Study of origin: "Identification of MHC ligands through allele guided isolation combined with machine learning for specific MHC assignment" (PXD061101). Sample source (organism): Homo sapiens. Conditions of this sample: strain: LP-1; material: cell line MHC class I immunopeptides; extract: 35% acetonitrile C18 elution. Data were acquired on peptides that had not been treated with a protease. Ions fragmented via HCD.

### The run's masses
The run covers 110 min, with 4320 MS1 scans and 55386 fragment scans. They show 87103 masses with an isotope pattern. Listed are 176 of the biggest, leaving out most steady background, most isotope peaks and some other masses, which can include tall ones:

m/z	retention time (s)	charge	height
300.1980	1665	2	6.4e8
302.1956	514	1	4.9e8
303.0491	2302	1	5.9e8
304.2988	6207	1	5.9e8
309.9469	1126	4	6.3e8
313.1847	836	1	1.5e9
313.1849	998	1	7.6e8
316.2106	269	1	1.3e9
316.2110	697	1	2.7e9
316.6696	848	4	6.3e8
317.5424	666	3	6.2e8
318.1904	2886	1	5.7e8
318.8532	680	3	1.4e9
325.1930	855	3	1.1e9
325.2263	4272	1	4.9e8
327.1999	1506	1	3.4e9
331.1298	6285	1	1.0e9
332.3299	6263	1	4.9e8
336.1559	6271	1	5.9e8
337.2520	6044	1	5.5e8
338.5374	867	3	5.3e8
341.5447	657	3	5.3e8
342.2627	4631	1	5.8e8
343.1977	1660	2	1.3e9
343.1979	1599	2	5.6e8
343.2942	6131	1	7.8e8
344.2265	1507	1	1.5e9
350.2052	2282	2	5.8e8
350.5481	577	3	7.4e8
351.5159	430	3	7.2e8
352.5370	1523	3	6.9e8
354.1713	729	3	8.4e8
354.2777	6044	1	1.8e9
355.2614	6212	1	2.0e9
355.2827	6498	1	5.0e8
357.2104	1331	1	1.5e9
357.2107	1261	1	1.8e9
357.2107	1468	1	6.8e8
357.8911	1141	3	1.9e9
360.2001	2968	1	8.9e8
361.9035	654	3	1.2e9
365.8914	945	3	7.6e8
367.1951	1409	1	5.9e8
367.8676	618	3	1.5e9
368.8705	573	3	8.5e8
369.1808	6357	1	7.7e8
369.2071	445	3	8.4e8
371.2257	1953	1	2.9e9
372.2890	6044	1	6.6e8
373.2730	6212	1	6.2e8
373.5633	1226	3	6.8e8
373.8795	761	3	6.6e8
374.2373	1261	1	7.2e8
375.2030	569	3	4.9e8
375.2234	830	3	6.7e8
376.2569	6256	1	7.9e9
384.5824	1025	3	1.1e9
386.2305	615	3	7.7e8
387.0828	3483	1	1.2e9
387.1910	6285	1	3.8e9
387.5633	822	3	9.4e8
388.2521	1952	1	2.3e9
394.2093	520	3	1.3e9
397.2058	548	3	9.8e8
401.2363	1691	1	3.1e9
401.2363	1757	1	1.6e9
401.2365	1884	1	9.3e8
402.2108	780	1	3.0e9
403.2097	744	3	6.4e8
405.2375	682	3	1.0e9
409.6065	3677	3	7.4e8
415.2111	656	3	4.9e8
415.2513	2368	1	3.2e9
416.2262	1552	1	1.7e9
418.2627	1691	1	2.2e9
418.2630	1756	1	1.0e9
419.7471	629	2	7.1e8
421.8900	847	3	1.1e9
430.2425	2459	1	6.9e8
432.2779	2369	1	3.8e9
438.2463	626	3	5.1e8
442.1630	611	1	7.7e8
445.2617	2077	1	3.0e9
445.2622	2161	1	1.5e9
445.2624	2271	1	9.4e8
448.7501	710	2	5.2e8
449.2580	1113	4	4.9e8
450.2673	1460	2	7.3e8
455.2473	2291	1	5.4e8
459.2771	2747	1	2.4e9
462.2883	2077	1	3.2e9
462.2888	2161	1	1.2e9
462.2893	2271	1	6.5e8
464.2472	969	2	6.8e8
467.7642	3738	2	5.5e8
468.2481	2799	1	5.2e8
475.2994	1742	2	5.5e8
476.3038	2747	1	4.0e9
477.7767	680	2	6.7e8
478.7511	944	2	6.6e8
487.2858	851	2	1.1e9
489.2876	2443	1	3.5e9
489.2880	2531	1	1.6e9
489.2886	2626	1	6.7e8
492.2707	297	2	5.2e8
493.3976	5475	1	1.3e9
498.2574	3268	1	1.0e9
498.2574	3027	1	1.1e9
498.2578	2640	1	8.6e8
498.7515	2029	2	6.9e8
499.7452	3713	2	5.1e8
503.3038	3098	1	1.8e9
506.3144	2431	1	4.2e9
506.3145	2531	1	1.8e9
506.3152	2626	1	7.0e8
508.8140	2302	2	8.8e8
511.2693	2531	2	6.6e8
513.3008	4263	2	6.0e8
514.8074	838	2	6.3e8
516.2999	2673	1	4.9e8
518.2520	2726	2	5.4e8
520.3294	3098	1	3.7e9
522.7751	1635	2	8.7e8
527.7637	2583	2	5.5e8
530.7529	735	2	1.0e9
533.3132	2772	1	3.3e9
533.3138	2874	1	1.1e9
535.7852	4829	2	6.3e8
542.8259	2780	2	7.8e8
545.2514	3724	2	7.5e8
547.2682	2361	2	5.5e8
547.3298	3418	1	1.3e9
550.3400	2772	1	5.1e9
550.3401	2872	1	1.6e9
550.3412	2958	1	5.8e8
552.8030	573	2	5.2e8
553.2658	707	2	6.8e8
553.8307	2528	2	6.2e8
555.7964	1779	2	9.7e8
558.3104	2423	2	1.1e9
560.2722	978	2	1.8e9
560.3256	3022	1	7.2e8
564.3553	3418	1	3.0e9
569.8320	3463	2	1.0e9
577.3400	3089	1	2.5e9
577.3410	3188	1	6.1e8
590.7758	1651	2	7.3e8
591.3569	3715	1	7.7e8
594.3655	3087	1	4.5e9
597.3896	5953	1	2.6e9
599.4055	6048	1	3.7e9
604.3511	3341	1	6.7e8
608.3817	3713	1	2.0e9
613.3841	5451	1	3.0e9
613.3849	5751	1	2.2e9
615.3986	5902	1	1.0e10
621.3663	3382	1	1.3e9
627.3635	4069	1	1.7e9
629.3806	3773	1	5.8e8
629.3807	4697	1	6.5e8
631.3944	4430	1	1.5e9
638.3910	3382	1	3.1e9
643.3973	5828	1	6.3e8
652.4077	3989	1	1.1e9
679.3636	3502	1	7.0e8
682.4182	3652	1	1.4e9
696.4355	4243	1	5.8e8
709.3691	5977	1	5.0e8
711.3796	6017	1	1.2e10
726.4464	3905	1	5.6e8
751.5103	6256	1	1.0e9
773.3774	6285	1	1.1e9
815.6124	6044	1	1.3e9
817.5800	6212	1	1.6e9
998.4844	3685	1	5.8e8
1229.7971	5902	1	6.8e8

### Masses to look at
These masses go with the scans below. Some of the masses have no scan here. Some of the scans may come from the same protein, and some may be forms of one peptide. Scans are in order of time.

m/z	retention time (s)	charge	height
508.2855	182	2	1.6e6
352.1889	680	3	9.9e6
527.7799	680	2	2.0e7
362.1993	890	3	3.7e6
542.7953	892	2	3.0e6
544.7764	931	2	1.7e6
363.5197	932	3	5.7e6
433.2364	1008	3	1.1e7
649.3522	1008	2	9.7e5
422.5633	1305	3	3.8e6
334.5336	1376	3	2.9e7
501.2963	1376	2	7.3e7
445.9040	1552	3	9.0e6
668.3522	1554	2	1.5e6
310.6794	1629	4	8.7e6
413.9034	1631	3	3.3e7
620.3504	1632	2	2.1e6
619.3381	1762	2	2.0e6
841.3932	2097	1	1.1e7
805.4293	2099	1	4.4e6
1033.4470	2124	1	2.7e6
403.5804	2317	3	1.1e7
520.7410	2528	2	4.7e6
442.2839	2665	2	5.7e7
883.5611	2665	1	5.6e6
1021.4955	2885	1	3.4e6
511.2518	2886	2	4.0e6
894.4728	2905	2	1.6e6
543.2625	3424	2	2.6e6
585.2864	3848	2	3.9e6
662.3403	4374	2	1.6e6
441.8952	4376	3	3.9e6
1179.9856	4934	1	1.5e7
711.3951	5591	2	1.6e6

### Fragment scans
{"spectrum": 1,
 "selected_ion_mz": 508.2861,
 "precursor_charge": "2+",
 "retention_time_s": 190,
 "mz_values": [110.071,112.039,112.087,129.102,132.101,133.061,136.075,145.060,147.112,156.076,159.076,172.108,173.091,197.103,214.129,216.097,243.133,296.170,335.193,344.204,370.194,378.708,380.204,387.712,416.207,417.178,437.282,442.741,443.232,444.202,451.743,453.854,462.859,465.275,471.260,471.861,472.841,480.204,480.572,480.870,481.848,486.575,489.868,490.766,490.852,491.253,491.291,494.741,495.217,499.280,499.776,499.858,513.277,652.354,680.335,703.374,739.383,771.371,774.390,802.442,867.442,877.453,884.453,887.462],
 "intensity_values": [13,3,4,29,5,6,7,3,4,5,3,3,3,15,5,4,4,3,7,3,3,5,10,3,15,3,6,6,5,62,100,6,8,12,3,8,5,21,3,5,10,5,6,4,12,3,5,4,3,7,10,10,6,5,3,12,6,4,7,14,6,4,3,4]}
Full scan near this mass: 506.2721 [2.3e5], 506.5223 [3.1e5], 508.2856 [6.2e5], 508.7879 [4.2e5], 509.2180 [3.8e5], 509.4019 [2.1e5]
Fragment ions: 132.101 (y1), 703.374 (y6), 802.442 (y7), 214.129 (b2), 513.277 (b5), 335.193 (b6²⁺), 378.708 (b7²⁺), 442.741 (b8²⁺), 243.133 (y2-NH3), 471.260 (y8-NH3²⁺), 197.103 (b2-NH3), 296.170 (b3-NH3), 652.354 (b6-NH3), 739.383 (b7-NH3), 370.194 (b7-NH3²⁺), 867.442 (b8-NH3), 499.280 (precursor-H2O²⁺), 499.776 (precursor-NH3²⁺), 112.087 (imm(R-NH3))
Assignment: GRVAERSQL, probability 0.98
Protein: Transmembrane protein 41B (TMEM41B, Q5BJD5)

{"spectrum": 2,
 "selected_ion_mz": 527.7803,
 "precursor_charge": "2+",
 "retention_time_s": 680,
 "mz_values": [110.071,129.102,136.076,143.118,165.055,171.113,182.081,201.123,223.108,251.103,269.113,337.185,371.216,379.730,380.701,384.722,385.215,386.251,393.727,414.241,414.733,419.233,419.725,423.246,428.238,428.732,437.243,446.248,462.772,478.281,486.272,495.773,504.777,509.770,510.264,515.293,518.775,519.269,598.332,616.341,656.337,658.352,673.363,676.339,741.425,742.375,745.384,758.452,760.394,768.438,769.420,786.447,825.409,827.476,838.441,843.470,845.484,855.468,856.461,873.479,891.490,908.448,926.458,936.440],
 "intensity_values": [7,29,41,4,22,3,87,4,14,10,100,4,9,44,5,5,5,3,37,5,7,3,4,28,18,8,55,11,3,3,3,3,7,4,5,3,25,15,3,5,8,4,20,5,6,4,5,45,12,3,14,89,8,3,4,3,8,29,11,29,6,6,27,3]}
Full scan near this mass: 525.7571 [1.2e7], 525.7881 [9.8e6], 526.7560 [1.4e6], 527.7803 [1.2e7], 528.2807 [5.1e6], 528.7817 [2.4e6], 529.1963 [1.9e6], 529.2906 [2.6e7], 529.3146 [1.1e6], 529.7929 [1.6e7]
Fragment ions: 182.081 (y1), 269.113 (y2), 825.409 (y7), 926.458 (y8), 386.251 (b3), 515.293 (b4), 616.341 (b5), 673.363 (b6), 337.185 (b6²⁺), 786.447 (b7), 393.727 (b7²⁺), 873.479 (b8), 437.243 (b8²⁺), 251.103 (y2-H2O), 908.448 (y8-H2O), 598.332 (b5-H2O), 656.337 (b6-NH3), 768.438 (b7-H2O), 769.420 (b7-NH3), 384.722 (b7-H2O²⁺), 385.215 (b7-NH3²⁺), 855.468 (b8-H2O), 428.238 (b8-H2O²⁺), 428.732 (b8-NH3²⁺), 758.452 (a7), 845.484 (a8), 518.775 (precursor-H2O²⁺), 519.269 (precursor-NH3²⁺), 143.118 (internal GL-CO), 171.113 (internal GL), 201.123 (internal LS), 136.076 (imm(Y))
Assignment: KTRETGLSY, probability 0.99
Protein: Origin recognition complex subunit 1 (ORC1, Q13415)

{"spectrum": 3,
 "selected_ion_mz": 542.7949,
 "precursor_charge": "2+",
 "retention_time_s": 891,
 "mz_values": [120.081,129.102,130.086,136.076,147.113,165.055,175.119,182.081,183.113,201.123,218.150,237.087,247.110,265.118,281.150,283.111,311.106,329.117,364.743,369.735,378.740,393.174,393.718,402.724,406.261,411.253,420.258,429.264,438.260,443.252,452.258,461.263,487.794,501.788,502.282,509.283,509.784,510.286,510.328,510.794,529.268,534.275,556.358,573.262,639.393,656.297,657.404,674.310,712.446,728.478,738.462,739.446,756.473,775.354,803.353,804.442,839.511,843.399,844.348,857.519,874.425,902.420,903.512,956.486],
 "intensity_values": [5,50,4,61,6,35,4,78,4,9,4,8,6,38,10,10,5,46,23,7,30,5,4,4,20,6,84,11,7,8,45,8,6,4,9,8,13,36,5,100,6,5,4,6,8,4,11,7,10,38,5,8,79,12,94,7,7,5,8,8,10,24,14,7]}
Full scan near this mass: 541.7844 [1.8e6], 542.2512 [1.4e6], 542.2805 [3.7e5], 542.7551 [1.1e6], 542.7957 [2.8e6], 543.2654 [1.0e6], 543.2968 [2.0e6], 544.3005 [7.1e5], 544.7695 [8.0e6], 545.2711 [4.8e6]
Fragment ions: 182.081 (y1), 329.117 (y2), 843.399 (y7), 956.486 (y8), 556.358 (b5), 657.404 (b6), 756.473 (b7), 378.740 (b7²⁺), 903.512 (b8), 452.258 (b8²⁺), 265.118 (y2-CH4SO), 311.106 (y2-H2O), 639.393 (b6-H2O), 738.462 (b7-H2O), 739.446 (b7-NH3), 369.735 (b7-H2O²⁺), 839.511 (b8-CH4SO), 443.252 (b8-H2O²⁺), 728.478 (a7), 510.794 (precursor-CH4SO²⁺), 136.076 (imm(Y))
Assignment: KLRASTVM[+15.9949]Y, probability 0.99
Protein: B-cell lymphoma/leukemia 10 (BCL10, O95999)
Looks chimeric with: SEREATEVY, charge 2, m/z 542.25; its peaks: 281.150 (y2), 573.262 (b5), 674.310 (b6), 803.353 (b7), 902.420 (b8)

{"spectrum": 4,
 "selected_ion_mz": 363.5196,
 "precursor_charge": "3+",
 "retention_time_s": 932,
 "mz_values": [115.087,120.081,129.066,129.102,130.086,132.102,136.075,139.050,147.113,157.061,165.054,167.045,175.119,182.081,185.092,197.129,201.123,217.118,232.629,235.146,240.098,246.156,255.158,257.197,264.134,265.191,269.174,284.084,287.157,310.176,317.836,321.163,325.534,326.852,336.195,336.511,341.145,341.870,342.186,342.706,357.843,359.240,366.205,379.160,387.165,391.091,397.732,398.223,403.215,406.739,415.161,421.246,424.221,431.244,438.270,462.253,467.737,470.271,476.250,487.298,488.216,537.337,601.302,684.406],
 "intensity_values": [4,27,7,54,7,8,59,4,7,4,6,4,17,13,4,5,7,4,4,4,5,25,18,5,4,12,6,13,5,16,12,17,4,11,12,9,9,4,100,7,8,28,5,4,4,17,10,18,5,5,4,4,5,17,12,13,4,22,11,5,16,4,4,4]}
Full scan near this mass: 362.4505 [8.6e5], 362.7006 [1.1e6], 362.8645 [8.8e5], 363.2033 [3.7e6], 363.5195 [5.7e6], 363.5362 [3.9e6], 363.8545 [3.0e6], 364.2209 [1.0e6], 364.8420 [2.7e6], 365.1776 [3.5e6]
Fragment ions: 182.081 (y1), 310.176 (y2), 438.270 (y3), 537.337 (y4), 269.174 (y4²⁺), 684.406 (y5), 342.706 (y5²⁺), 406.739 (y6²⁺), 421.246 (y3-NH3), 398.223 (y6-NH3²⁺), 462.253 (y7-H2O²⁺), 341.145 (b3-CH4SO), 342.186 (precursor-CH4SO³⁺), 357.843 (precursor-NH3³⁺), 120.081 (imm(F)), 136.075 (imm(Y))
Assignment: M[+15.9949]EQFVKKY, probability 0.99
Protein: Testin (TES, Q9UGI8)
Looks chimeric with: M[+15.9949]PKDIQLAR, charge 3, m/z 363.20; its peaks: 175.119 (y1), 246.156 (y2), 359.240 (y3), 487.298 (y4), 488.216 (b4), 601.302 (b5)

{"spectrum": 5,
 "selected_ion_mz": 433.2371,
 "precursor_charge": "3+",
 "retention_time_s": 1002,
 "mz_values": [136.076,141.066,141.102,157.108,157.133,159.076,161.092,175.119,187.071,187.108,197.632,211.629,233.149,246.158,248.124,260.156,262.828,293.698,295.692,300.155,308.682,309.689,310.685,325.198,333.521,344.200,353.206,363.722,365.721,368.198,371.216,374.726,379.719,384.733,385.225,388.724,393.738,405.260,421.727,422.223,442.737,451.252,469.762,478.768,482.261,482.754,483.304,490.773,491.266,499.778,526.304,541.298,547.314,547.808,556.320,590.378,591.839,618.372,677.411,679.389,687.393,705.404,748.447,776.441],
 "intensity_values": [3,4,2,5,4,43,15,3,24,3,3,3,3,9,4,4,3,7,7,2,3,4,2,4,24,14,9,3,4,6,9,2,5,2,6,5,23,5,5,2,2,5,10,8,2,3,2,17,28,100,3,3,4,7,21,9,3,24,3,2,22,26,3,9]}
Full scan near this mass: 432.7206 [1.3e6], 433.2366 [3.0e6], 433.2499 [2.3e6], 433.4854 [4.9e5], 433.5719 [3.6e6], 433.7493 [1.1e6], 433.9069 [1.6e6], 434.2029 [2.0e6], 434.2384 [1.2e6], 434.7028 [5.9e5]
Fragment ions: 175.119 (y1), 293.698 (y4²⁺), 393.738 (y6²⁺), 451.252 (y7²⁺), 499.778 (y8²⁺), 333.521 (y8³⁺), 556.320 (y9²⁺), 371.216 (y9³⁺), 591.839 (y10²⁺), 187.071 (b2), 300.155 (b3), 157.108 (y1-H2O), 384.733 (y6-H2O²⁺), 385.225 (y6-NH3²⁺), 442.737 (y7-NH3²⁺), 490.773 (y8-H2O²⁺), 491.266 (y8-NH3²⁺), 547.314 (y9-H2O²⁺), 547.808 (y9-NH3²⁺), 159.076 (a2)
Assignment: DALPDAERRVR, probability 0.99
Protein: Nucleolar protein 3 (NOL3, O60936)
Looks chimeric with: APRPPVSAA, charge 2, m/z 433.25; its peaks: 161.092 (y2), 248.124 (y3), 325.198 (b3), 541.298 (y6), 618.372 (b6), 705.404 (b7), 776.441 (b8)

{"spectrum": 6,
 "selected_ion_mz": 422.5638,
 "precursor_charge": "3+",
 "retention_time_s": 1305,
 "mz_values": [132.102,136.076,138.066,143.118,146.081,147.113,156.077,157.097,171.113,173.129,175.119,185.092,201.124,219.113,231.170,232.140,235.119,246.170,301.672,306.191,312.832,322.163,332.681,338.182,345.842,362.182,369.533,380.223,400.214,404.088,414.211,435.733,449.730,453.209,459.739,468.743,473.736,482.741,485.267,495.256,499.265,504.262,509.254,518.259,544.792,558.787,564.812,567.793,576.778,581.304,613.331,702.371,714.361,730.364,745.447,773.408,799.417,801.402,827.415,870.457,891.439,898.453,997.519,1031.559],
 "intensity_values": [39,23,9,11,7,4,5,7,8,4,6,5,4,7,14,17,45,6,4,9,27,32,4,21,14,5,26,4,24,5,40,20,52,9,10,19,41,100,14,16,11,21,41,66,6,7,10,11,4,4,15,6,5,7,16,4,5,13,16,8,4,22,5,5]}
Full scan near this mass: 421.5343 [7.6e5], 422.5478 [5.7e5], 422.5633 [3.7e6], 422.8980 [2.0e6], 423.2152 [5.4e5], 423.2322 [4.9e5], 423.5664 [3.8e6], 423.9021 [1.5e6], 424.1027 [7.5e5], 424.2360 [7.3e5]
Fragment ions: 132.102 (y1), 231.170 (y2), 1031.559 (y9), 564.812 (y10²⁺), 235.119 (b2), 332.681 (b6²⁺), 827.415 (b7), 414.211 (b7²⁺), 482.741 (b8²⁺), 518.259 (b9²⁺), 567.793 (b10²⁺), 473.736 (b8-H2O²⁺), 509.254 (b9-H2O²⁺), 558.787 (b10-H2O²⁺), 799.417 (a7), 143.118 (internal AV-CO), 157.097 (internal PS-CO), 171.113 (internal AV), 185.092 (internal PS), 136.076 (imm(Y))
Assignment: HPSVSRYHAVL, probability 0.99
Protein: Kanadaptin (SLC4A1AP, Q9BWU0)

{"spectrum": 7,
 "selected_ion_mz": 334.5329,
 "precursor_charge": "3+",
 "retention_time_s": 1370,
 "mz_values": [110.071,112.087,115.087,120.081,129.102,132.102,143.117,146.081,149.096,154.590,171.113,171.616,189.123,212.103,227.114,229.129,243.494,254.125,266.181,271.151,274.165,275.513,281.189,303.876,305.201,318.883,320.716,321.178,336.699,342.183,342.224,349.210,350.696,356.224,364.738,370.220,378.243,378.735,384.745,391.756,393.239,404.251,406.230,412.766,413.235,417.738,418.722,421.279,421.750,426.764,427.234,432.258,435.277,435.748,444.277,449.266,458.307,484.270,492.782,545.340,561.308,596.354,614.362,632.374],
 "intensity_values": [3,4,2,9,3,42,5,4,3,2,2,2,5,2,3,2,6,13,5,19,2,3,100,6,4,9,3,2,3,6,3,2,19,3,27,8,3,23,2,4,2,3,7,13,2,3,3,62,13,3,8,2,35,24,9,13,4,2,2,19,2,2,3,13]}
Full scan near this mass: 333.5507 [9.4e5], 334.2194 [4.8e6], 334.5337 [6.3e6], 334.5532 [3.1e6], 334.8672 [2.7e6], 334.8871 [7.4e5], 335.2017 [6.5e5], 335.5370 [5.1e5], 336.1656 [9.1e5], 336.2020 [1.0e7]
Fragment ions: 132.102 (y1), 189.123 (y2), 458.307 (y4), 545.340 (y5), 632.374 (y6), 444.277 (y8²⁺), 271.151 (b2), 370.220 (b3), 229.129 (b4²⁺), 350.696 (b6²⁺), 435.748 (b8²⁺), 171.113 (y2-H2O), 614.362 (y6-H2O), 254.125 (b2-NH3), 342.183 (b6-NH3²⁺), 427.234 (b8-NH3²⁺), 342.224 (a3), 112.087 (imm(R-NH3))
Assignment: NRVSSRLGL, probability 0.99
Protein: Origin recognition complex subunit 1 (ORC1, Q13415)

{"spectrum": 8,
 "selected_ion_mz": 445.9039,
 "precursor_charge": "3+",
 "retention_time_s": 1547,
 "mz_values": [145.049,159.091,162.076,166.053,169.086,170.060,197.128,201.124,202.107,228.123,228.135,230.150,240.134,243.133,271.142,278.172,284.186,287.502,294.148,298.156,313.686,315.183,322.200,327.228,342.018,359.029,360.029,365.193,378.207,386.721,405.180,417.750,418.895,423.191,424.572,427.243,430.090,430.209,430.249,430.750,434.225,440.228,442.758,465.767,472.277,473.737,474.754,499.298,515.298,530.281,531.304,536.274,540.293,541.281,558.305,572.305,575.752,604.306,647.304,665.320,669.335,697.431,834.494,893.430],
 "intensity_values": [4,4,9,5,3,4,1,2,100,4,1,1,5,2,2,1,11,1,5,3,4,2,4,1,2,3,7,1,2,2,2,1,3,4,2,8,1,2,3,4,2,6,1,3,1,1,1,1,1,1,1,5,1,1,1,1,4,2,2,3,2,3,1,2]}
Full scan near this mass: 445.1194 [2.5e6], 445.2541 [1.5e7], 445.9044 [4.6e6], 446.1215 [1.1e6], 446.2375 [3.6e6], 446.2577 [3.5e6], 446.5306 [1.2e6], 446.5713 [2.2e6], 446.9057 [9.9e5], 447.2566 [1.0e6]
Fragment ions: 166.053 (y1), 294.148 (y2), 423.191 (y3), 536.274 (y4), 665.320 (y5), 893.430 (y7), 604.306 (y9²⁺), 315.183 (b2), 558.305 (b4), 230.150 (y2-CH4SO), 405.180 (y3-H2O), 472.277 (y4-CH4SO), 647.304 (y5-H2O), 572.305 (y9-CH4SO²⁺), 298.156 (b2-NH3), 540.293 (b4-H2O), 541.281 (b4-NH3), 271.142 (b4-NH3²⁺), 424.572 (precursor-CH4SO³⁺), 440.228 (precursor-NH3³⁺), 159.091 (imm(W))
Assignment: KWKDIELEKM[+15.9949], probability 0.99
Protein: ADP-ribosylation factor GTPase-activating protein 1 (ARFGAP1, Q8N6T3)

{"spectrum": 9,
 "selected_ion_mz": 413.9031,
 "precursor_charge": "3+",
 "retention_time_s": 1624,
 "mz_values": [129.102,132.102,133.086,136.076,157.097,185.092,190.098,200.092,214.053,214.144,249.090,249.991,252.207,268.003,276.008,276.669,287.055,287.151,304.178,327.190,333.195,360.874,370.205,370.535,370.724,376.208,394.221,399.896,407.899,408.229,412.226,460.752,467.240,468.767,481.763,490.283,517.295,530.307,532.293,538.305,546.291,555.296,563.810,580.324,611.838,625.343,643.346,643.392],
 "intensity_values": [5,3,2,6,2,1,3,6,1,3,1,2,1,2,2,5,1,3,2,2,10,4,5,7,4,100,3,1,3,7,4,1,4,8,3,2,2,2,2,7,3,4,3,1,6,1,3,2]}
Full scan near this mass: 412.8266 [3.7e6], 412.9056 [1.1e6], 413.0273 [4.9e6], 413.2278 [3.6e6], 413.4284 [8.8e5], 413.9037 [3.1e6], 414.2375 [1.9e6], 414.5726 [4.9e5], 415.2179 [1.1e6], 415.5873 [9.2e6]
Fragment ions: 132.102 (y1), 468.767 (y7²⁺), 304.178 (b2), 467.240 (b3), 580.324 (b4), 490.283 (b7²⁺), 643.346 (y5-NH3), 538.305 (y8-NH3²⁺), 287.151 (b2-NH3), 546.291 (b8-NH3²⁺), 407.899 (precursor-H2O³⁺), 408.229 (precursor-NH3³⁺), 136.076 (imm(Y))
Assignment: FRYLSRREL, probability 0.99
Protein: Lysine-specific demethylase 2A (KDM2A, Q9Y2K7)

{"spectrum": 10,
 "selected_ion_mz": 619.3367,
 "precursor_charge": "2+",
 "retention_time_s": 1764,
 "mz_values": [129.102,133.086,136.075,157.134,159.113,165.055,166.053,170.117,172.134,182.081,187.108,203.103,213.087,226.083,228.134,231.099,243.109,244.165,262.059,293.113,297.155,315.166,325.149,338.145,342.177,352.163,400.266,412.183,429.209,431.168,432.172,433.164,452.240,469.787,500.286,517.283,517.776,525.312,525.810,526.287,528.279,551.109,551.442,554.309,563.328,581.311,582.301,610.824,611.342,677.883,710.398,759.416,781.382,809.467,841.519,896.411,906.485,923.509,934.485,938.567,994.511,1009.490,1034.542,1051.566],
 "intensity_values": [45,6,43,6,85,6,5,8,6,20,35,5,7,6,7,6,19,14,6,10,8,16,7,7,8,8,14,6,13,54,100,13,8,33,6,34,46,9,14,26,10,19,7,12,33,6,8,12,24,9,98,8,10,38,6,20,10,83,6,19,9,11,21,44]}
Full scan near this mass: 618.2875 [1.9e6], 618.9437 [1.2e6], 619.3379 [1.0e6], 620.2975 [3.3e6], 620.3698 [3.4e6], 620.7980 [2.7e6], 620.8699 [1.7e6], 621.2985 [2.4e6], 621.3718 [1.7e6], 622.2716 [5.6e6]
Fragment ions: 244.165 (y2), 400.266 (y3), 563.328 (y4), 710.398 (y5), 809.467 (y6), 923.509 (y7), 1051.566 (y8), 526.287 (y8²⁺), 187.108 (b2), 315.166 (b3), 429.209 (b4), 528.279 (b5), 994.511 (b8), 129.102 (y1-H2O), 906.485 (y7-NH3), 1034.542 (y8-NH3), 517.776 (y8-NH3²⁺), 297.155 (b3-H2O), 412.183 (b4-NH3), 159.113 (a2), 500.286 (a5), 610.824 (precursor-NH3²⁺), 228.134 (internal VQ), 243.109 (internal QN), 342.177 (internal VQN), 136.075 (imm(Y))
Assignment: SVQNVFYRPK, probability 0.99
Protein: ATP-dependent RNA helicase DHX8 (DHX8, Q14562)

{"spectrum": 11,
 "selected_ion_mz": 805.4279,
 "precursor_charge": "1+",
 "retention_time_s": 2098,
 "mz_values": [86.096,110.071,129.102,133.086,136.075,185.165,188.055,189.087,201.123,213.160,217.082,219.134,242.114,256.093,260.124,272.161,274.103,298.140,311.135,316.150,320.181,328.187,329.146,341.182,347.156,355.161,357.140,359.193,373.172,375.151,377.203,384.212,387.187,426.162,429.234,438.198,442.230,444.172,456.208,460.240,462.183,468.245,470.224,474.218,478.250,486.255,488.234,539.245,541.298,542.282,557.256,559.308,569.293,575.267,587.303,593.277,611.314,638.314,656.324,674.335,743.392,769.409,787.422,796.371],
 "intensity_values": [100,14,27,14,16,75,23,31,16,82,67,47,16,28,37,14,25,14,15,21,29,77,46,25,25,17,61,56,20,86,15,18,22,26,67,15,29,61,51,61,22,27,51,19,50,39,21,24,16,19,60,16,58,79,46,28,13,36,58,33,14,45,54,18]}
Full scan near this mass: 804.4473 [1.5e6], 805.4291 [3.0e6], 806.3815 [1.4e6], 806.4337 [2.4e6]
Fragment ions: 219.134 (y2), 320.181 (y3), 377.203 (y4), 478.250 (y5), 593.277 (y6), 213.160 (b2), 328.187 (b3), 429.234 (b4), 486.255 (b5), 587.303 (b6), 674.335 (b7), 201.123 (y2-H2O), 359.193 (y4-H2O), 460.240 (y5-H2O), 575.267 (y6-H2O), 468.245 (b5-H2O), 569.293 (b6-H2O), 656.324 (b7-H2O), 185.165 (a2), 559.308 (a6), 787.422 (precursor-H2O), 189.087 (internal TS), 217.082 (internal DT), 242.114 (internal TGT-H2O), 256.093 (internal DTG-H2O), 260.124 (internal TGT), 274.103 (internal DTG), 298.140 (internal VDT-H2O), 316.150 (internal VDT), 347.156 (internal TGTS), 373.172 (internal VDTG), 375.151 (internal DTGT), 86.096 (imm(L/I))
Assignment: IVDTGTSL, probability 0.99
Protein: Cathepsin E (CTSE, P14091) (or a close relative)

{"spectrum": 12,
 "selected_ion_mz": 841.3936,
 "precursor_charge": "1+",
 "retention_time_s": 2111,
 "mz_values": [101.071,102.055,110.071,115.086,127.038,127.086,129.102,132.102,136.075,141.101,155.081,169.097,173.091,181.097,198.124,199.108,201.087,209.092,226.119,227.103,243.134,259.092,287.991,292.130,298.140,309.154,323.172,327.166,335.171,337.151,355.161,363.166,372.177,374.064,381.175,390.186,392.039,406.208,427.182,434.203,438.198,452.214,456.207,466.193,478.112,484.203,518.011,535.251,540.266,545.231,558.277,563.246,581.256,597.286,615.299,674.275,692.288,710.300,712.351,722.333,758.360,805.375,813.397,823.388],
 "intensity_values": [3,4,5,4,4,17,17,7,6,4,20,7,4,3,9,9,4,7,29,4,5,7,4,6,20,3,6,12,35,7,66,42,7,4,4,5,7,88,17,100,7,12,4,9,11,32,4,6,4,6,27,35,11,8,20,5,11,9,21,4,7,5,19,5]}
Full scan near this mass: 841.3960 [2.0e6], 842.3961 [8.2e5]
Fragment ions: 132.102 (y1), 390.186 (y3), 558.277 (y5), 615.299 (y6), 712.351 (y7), 227.103 (b2), 381.175 (b4), 452.214 (b5), 581.256 (b6), 710.300 (b7), 243.134 (y2-H2O), 372.177 (y3-H2O), 540.266 (y5-H2O), 597.286 (y6-H2O), 363.166 (b4-H2O), 434.203 (b5-H2O), 563.246 (b6-H2O), 692.288 (b7-H2O), 102.055 (a1), 199.108 (a2), 823.388 (precursor-H2O), 226.119 (internal GPA), 298.140 (internal PAE), 323.172 (internal PGPA), 355.161 (internal GPAE), 427.182 (internal PAEE)
Assignment: EPGPAEEL, probability 0.99
Protein: ATP-dependent RNA helicase DHX8 (DHX8, Q14562)

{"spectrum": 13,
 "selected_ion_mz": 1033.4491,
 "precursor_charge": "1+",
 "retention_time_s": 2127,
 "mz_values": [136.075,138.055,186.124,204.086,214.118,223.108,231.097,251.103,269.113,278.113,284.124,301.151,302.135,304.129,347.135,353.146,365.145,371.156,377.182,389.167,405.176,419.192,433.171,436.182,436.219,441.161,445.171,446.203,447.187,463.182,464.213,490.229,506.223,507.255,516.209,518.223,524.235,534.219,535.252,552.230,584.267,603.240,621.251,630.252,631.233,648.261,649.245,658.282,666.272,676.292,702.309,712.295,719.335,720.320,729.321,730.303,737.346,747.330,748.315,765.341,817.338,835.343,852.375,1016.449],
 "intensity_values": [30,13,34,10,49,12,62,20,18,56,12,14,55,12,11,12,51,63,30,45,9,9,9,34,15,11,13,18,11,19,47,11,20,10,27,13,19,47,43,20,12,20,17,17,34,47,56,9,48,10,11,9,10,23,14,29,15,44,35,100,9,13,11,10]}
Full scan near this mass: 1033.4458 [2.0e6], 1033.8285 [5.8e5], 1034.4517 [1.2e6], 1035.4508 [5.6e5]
Fragment ions: 269.113 (y2), 231.097 (b2), 302.135 (b3), 389.167 (b4), 552.230 (b5), 666.272 (b6), 765.341 (b7), 852.375 (b8), 251.103 (y2-H2O), 464.213 (y4-H2O), 371.156 (b4-H2O), 534.219 (b5-H2O), 648.261 (b6-H2O), 649.245 (b6-NH3), 747.330 (b7-H2O), 748.315 (b7-NH3), 835.343 (b8-NH3), 524.235 (a5), 737.346 (a7), 186.124 (internal NV-CO), 214.118 (internal NV), 278.113 (internal YN), 301.151 (internal NVS), 347.135 (internal SYN-H2O), 365.145 (internal SYN), 377.182 (internal YNV), 436.182 (internal ASYN), 136.075 (imm(Y))
Assignment: TEASYNVSY, probability 0.99
Protein: Zinc finger BED domain-containing protein 5 (ZBED5, Q49AG3)

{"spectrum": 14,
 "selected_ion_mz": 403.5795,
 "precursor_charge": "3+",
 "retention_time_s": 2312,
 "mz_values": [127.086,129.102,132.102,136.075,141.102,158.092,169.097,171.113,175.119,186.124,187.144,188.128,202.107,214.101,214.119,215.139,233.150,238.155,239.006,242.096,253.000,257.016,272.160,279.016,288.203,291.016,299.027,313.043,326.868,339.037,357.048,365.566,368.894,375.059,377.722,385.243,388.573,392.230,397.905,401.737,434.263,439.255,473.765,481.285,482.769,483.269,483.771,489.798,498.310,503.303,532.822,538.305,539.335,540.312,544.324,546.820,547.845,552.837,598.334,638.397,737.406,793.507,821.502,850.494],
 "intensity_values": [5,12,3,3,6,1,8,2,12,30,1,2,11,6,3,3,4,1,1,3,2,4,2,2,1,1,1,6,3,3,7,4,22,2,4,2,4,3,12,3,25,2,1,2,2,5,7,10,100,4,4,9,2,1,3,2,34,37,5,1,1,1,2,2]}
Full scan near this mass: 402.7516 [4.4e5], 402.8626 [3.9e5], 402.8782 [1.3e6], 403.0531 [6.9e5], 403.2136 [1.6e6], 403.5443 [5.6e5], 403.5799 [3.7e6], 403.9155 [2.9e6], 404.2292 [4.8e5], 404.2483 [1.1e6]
Fragment ions: 175.119 (y1), 288.203 (y2), 598.334 (y4), 377.722 (y5²⁺), 434.263 (y6²⁺), 498.310 (y7²⁺), 547.845 (y8²⁺), 365.566 (y8³⁺), 214.119 (b2), 158.092 (y1-NH3), 737.406 (y5-NH3), 850.494 (y6-NH3), 489.798 (y7-NH3²⁺), 539.335 (y8-NH3²⁺), 186.124 (a2), 397.905 (precursor-NH3³⁺), 136.075 (imm(Y))
Assignment: NVKLRYFLR, probability 0.99
Protein: Vacuolar protein sorting-associated protein 26B (VPS26B, Q4G0F5)

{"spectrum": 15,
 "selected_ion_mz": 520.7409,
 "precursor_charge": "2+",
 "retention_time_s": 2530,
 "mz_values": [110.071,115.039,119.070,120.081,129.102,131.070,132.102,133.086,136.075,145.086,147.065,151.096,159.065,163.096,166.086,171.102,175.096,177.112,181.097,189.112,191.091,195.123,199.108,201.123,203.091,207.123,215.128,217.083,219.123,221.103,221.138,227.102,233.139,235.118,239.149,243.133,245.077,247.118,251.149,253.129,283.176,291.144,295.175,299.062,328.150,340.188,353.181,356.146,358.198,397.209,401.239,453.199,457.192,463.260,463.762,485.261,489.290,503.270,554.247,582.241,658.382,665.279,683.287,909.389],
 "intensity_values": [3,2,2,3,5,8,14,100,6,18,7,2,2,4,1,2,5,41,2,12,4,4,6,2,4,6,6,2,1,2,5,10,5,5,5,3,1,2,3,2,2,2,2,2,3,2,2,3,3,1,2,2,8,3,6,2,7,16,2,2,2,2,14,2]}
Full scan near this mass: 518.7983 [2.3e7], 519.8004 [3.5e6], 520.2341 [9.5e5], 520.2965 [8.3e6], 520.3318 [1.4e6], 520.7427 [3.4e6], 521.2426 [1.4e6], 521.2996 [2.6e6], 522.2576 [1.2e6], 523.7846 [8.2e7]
Fragment ions: 132.102 (y1), 358.198 (y3), 199.108 (b2), 328.150 (b3), 457.192 (b4), 554.247 (b5), 683.287 (b6), 909.389 (b8), 243.133 (y2-H2O), 340.188 (y3-H2O), 181.097 (b2-H2O), 665.279 (b6-H2O)
Assignment: TPEEPEPEL, probability 0.90
Protein: Nucleolar protein 3 (NOL3, O60936)

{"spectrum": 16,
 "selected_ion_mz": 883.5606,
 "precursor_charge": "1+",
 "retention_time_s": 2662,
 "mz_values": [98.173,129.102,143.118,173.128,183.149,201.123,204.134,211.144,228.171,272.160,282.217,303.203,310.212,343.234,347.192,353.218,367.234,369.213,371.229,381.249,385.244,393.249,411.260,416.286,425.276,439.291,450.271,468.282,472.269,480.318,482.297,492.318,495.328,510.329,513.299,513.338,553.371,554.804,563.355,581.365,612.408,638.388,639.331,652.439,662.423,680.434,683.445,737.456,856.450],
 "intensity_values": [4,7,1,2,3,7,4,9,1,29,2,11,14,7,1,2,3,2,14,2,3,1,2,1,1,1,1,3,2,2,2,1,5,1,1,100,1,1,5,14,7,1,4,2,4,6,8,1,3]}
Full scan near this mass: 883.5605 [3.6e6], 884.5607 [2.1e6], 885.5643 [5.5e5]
Fragment ions: 204.134 (y2), 303.203 (y3), 416.286 (y4), 513.338 (y5), 612.408 (y6), 683.445 (y7), 201.123 (b2), 272.160 (b3), 371.229 (b4), 468.282 (b5), 581.365 (b6), 680.434 (b7), 737.456 (b8), 129.102 (y1-H2O), 353.218 (b4-H2O), 450.271 (b5-H2O), 563.355 (b6-H2O), 662.423 (b7-H2O), 173.128 (a2), 343.234 (a4), 553.371 (a6), 652.439 (a7), 183.149 (internal PL-CO), 211.144 (internal PL), 310.212 (internal VPL), 367.234 (internal VAVP), 381.249 (internal AVPL)
Assignment: TVAVPLVGK, probability 0.99
Protein: Derlin-1 (DERL1, Q9BUN8)

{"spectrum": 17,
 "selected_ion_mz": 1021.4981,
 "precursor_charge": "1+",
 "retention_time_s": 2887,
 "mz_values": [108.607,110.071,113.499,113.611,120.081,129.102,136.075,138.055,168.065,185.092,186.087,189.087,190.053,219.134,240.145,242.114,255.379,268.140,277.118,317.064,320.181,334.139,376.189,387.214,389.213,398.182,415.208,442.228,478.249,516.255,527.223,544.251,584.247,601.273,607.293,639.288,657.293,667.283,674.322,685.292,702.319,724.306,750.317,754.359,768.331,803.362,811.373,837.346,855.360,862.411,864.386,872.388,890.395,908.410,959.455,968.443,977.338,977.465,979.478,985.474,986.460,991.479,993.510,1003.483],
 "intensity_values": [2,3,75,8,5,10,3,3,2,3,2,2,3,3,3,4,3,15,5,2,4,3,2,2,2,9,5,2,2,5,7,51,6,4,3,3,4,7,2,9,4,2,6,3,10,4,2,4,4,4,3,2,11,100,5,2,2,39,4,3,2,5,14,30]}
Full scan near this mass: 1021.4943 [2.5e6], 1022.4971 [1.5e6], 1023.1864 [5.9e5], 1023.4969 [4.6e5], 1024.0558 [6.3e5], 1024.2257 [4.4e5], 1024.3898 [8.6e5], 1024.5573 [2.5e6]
Fragment ions: 219.134 (y2), 320.181 (y3), 478.249 (y5), 607.293 (y6), 754.359 (y7), 268.140 (b2), 415.208 (b3), 544.251 (b4), 601.273 (b5), 702.319 (b6), 803.362 (b7), 890.395 (b8), 527.223 (b4-NH3), 584.247 (b5-NH3), 685.292 (b6-NH3), 872.388 (b8-H2O), 240.145 (a2), 387.214 (a3), 516.255 (a4), 674.322 (a6), 1003.483 (precursor-H2O), 334.139 (internal FEG), 120.081 (imm(F))
Assignment: [-17.0265]-QRFEGTTSL, probability 0.99
Protein: Vacuolar protein sorting-associated protein 26B (VPS26B, Q4G0F5)

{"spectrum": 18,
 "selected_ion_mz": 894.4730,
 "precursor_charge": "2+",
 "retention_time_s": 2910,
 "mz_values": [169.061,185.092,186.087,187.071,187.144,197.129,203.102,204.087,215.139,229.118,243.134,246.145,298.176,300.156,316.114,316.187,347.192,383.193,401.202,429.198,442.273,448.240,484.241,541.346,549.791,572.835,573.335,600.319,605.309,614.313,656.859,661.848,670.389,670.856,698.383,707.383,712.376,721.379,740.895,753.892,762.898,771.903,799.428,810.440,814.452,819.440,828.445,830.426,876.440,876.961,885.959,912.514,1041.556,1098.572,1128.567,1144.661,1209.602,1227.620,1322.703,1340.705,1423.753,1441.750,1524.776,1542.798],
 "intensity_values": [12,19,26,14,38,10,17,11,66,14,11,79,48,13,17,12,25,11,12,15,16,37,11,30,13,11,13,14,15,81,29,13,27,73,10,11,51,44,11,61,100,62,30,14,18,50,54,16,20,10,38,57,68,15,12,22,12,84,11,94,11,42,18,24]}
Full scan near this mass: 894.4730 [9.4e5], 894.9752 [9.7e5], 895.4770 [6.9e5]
Fragment ions: no assignments
Assignment: unassigned

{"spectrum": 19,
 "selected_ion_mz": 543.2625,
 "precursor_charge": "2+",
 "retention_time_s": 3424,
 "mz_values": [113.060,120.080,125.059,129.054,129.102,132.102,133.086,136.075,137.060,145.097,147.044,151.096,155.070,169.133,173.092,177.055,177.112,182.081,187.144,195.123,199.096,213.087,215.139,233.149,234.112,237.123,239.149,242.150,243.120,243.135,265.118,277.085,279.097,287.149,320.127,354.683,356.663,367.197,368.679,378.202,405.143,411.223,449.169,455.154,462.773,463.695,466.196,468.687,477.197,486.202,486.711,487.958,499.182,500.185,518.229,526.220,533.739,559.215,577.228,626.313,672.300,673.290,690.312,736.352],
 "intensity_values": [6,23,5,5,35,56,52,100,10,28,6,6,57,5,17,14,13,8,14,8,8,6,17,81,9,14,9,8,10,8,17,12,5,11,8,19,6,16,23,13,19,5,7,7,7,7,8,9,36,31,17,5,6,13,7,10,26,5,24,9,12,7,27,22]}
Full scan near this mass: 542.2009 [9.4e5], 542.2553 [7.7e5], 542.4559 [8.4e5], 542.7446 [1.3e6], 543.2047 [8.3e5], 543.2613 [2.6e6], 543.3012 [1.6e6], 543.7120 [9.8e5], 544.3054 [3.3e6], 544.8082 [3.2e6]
Fragment ions: 132.102 (y1), 233.149 (y2), 173.092 (b2), 320.127 (b3), 449.169 (b4), 577.228 (b5), 690.312 (b6), 215.139 (y2-H2O), 378.202 (y3-H2O), 559.215 (b5-H2O), 626.313 (b6-CH4SO), 672.300 (b6-H2O), 673.290 (b6-NH3), 145.097 (a2), 405.143 (internal M[+15.9949]EQ), 518.229 (internal M[+15.9949]EQL), 136.075 (imm(Y))
Assignment: TAM[+15.9949]EQLYTL, probability 0.99
Protein: ATP-dependent RNA helicase DHX8 (DHX8, Q14562)

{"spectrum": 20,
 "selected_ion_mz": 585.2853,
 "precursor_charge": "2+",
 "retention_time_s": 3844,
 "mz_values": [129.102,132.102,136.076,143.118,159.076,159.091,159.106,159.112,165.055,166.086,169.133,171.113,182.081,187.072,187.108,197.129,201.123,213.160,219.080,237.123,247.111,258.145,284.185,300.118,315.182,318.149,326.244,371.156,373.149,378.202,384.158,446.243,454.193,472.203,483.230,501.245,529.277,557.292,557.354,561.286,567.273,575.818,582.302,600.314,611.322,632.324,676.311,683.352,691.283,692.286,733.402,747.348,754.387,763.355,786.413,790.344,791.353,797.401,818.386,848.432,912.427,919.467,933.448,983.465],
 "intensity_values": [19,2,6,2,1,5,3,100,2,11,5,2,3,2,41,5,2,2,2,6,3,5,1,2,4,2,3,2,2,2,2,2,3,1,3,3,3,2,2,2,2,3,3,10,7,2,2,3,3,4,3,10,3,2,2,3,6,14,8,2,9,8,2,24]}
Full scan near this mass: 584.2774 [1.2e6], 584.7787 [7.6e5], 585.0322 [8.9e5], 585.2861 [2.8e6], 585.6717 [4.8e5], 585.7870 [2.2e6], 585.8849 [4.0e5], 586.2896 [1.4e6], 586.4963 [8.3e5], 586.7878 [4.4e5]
Fragment ions: 166.086 (y1), 237.123 (y2), 384.158 (y3), 483.230 (y4), 611.322 (y5), 797.401 (y6), 912.427 (y7), 983.465 (y8), 187.108 (b2), 258.145 (b3), 786.413 (b7), 933.448 (b8), 733.402 (y6-CH4SO), 848.432 (y7-CH4SO), 919.467 (y8-CH4SO), 159.112 (a2), 143.118 (internal VA-CO), 159.076 (internal AD-CO), 171.113 (internal VA), 187.072 (internal AD), 219.080 (internal M[+15.9949]A), 247.111 (internal VM[+15.9949]), 315.182 (internal WK), 318.149 (internal VM[+15.9949]A), 373.149 (internal ADW), 446.243 (internal KVM[+15.9949]A), 501.245 (internal ADWK), 529.277 (internal DWKV), 561.286 (internal WKVM[+15.9949]), 159.091 (imm(W))
Assignment: SVADWKVM[+15.9949]AF, probability 0.99
Protein: Eukaryotic translation initiation factor 2-alpha kinase 3 (EIF2AK3, Q9NZJ5)

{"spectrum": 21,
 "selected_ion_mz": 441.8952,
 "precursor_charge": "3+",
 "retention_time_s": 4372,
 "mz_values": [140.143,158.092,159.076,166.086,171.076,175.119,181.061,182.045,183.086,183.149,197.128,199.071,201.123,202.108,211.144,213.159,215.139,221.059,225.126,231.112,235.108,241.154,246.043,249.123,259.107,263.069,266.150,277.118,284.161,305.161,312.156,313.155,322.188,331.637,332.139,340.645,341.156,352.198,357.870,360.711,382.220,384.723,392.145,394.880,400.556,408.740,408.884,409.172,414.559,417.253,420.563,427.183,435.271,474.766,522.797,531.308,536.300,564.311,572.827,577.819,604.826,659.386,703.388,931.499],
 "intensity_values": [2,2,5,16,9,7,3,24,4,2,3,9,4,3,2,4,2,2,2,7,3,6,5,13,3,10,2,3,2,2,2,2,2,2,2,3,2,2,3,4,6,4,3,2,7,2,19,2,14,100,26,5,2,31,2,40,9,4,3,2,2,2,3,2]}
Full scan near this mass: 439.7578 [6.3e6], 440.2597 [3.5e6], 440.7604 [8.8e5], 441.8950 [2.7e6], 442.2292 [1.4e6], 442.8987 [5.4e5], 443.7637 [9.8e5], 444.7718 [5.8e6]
Fragment ions: 175.119 (y1), 322.188 (y2), 435.271 (y3), 564.311 (y4), 360.711 (y5²⁺), 417.253 (y6²⁺), 474.766 (y7²⁺), 531.308 (y8²⁺), 604.826 (y9²⁺), 263.069 (b2), 158.092 (y1-NH3), 305.161 (y2-NH3), 703.388 (y5-NH3), 352.198 (y5-NH3²⁺), 408.740 (y6-NH3²⁺), 931.499 (y7-NH3), 522.797 (y8-NH3²⁺), 572.827 (y9-CH4SO²⁺), 199.071 (b2-CH4SO), 312.156 (b3-CH4SO), 427.183 (b4-CH4SO), 420.563 (precursor-CH4SO³⁺)
Assignment: DM[+15.9949]LDIREIFR, probability 0.99
Protein: Annexin A6 (ANXA6, P08133)

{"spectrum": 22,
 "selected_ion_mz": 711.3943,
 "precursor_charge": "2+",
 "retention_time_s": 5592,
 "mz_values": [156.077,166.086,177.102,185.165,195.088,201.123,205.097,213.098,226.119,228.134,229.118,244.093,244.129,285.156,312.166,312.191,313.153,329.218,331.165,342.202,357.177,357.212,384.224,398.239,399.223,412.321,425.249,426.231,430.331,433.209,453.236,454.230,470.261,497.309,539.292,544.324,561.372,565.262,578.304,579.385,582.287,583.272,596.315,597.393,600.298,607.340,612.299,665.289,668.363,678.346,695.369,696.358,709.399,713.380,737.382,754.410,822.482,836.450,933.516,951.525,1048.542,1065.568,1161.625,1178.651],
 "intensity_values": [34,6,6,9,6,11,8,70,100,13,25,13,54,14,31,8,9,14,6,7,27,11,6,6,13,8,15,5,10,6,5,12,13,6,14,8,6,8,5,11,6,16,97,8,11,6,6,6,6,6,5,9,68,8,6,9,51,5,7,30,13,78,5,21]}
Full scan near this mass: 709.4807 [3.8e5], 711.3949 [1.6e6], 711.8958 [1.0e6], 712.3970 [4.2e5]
Fragment ions: 156.077 (y1), 213.098 (y2), 312.166 (y3), 425.249 (y4), 539.292 (y5), 596.315 (y6), 709.399 (y7), 822.482 (y8), 951.525 (y9), 1065.568 (y10), 1178.651 (y11), 244.129 (b3), 357.212 (b4), 600.298 (b6), 713.380 (b7), 195.088 (y2-H2O), 933.516 (y9-H2O), 1048.542 (y10-NH3), 1161.625 (y11-NH3), 226.119 (b3-H2O), 454.230 (b5-NH3), 582.287 (b6-H2O), 583.272 (b6-NH3), 695.369 (b7-H2O), 696.358 (b7-NH3), 329.218 (a4), 228.134 (internal IN), 244.093 (internal NE), 285.156 (internal IGN), 357.177 (internal INE), 384.224 (internal GNLV), 398.239 (internal LIGN), 470.261 (internal INEL)
Assignment: GSVINELIGNLVGH, probability 0.99
Protein: Derlin-1 (DERL1, Q9BUN8)

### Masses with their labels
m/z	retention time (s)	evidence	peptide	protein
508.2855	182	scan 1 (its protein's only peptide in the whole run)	GRVAERSQL	TMEM41B (rests on one peptide)
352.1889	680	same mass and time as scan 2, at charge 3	KTRETGLSY	ORC1
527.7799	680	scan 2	KTRETGLSY	ORC1
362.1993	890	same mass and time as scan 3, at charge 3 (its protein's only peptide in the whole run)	KLRASTVM[+15.9949]Y	BCL10 (rests on one peptide)
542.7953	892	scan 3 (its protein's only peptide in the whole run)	KLRASTVM[+15.9949]Y	BCL10 (rests on one peptide)
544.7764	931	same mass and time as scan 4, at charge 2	M[+15.9949]EQFVKKY	TES
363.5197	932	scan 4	M[+15.9949]EQFVKKY	TES
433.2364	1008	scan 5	DALPDAERRVR	NOL3
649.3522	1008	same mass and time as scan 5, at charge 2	DALPDAERRVR	NOL3
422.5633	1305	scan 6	HPSVSRYHAVL	SLC4A1AP
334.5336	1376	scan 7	NRVSSRLGL	ORC1
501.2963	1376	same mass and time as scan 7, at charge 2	NRVSSRLGL	ORC1
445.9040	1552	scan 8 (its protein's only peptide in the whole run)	KWKDIELEKM[+15.9949]	ARFGAP1 (rests on one peptide)
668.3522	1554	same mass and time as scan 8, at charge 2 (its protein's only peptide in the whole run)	KWKDIELEKM[+15.9949]	ARFGAP1 (rests on one peptide)
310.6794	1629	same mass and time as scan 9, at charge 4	FRYLSRREL	KDM2A
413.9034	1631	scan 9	FRYLSRREL	KDM2A
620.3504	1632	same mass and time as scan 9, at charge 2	FRYLSRREL	KDM2A
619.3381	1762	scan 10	SVQNVFYRPK	DHX8
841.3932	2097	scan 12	EPGPAEEL	DHX8
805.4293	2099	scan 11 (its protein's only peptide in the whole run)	IVDTGTSL	CTSE (or a close relative) (rests on one peptide)
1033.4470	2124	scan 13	TEASYNVSY	ZBED5
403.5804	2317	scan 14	NVKLRYFLR	VPS26B
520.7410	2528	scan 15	TPEEPEPEL	NOL3
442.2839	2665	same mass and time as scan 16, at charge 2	TVAVPLVGK	DERL1
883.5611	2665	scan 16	TVAVPLVGK	DERL1
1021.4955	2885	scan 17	[-17.0265]-QRFEGTTSL	VPS26B
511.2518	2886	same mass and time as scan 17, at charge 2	[-17.0265]-QRFEGTTSL	VPS26B
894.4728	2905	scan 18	unassigned	-
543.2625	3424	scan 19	TAM[+15.9949]EQLYTL	DHX8
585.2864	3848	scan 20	SVADWKVM[+15.9949]AF	EIF2AK3
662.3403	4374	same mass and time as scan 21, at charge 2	DM[+15.9949]LDIREIFR	ANXA6
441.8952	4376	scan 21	DM[+15.9949]LDIREIFR	ANXA6
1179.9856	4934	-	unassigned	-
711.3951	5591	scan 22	GSVINELIGNLVGH	DERL1

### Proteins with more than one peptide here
- Scans 2 and 7: 2 peptides of Origin recognition complex subunit 1 (ORC1, Q13415). These scans cover residues 295-303 and 665-673 of its 861 residues.
- Scans 5 and 15: 2 peptides of Nucleolar protein 3 (NOL3, O60936). These scans cover residues 49-59 and 149-157 of its 208 residues.
- Scans 10, 12 and 19: 3 peptides of ATP-dependent RNA helicase DHX8 (DHX8, Q14562). These scans cover residues 15-22, 956-964 and 1013-1022 of its 1220 residues.
- Scans 14 and 17: 2 peptides of Vacuolar protein sorting-associated protein 26B (VPS26B, Q4G0F5). These scans cover residues 123-131 and 312-320 of its 336 residues.
- Scans 16 and 22: 2 peptides of Derlin-1 (DERL1, Q9BUN8). These scans cover residues 22-30 and 168-181 of its 251 residues.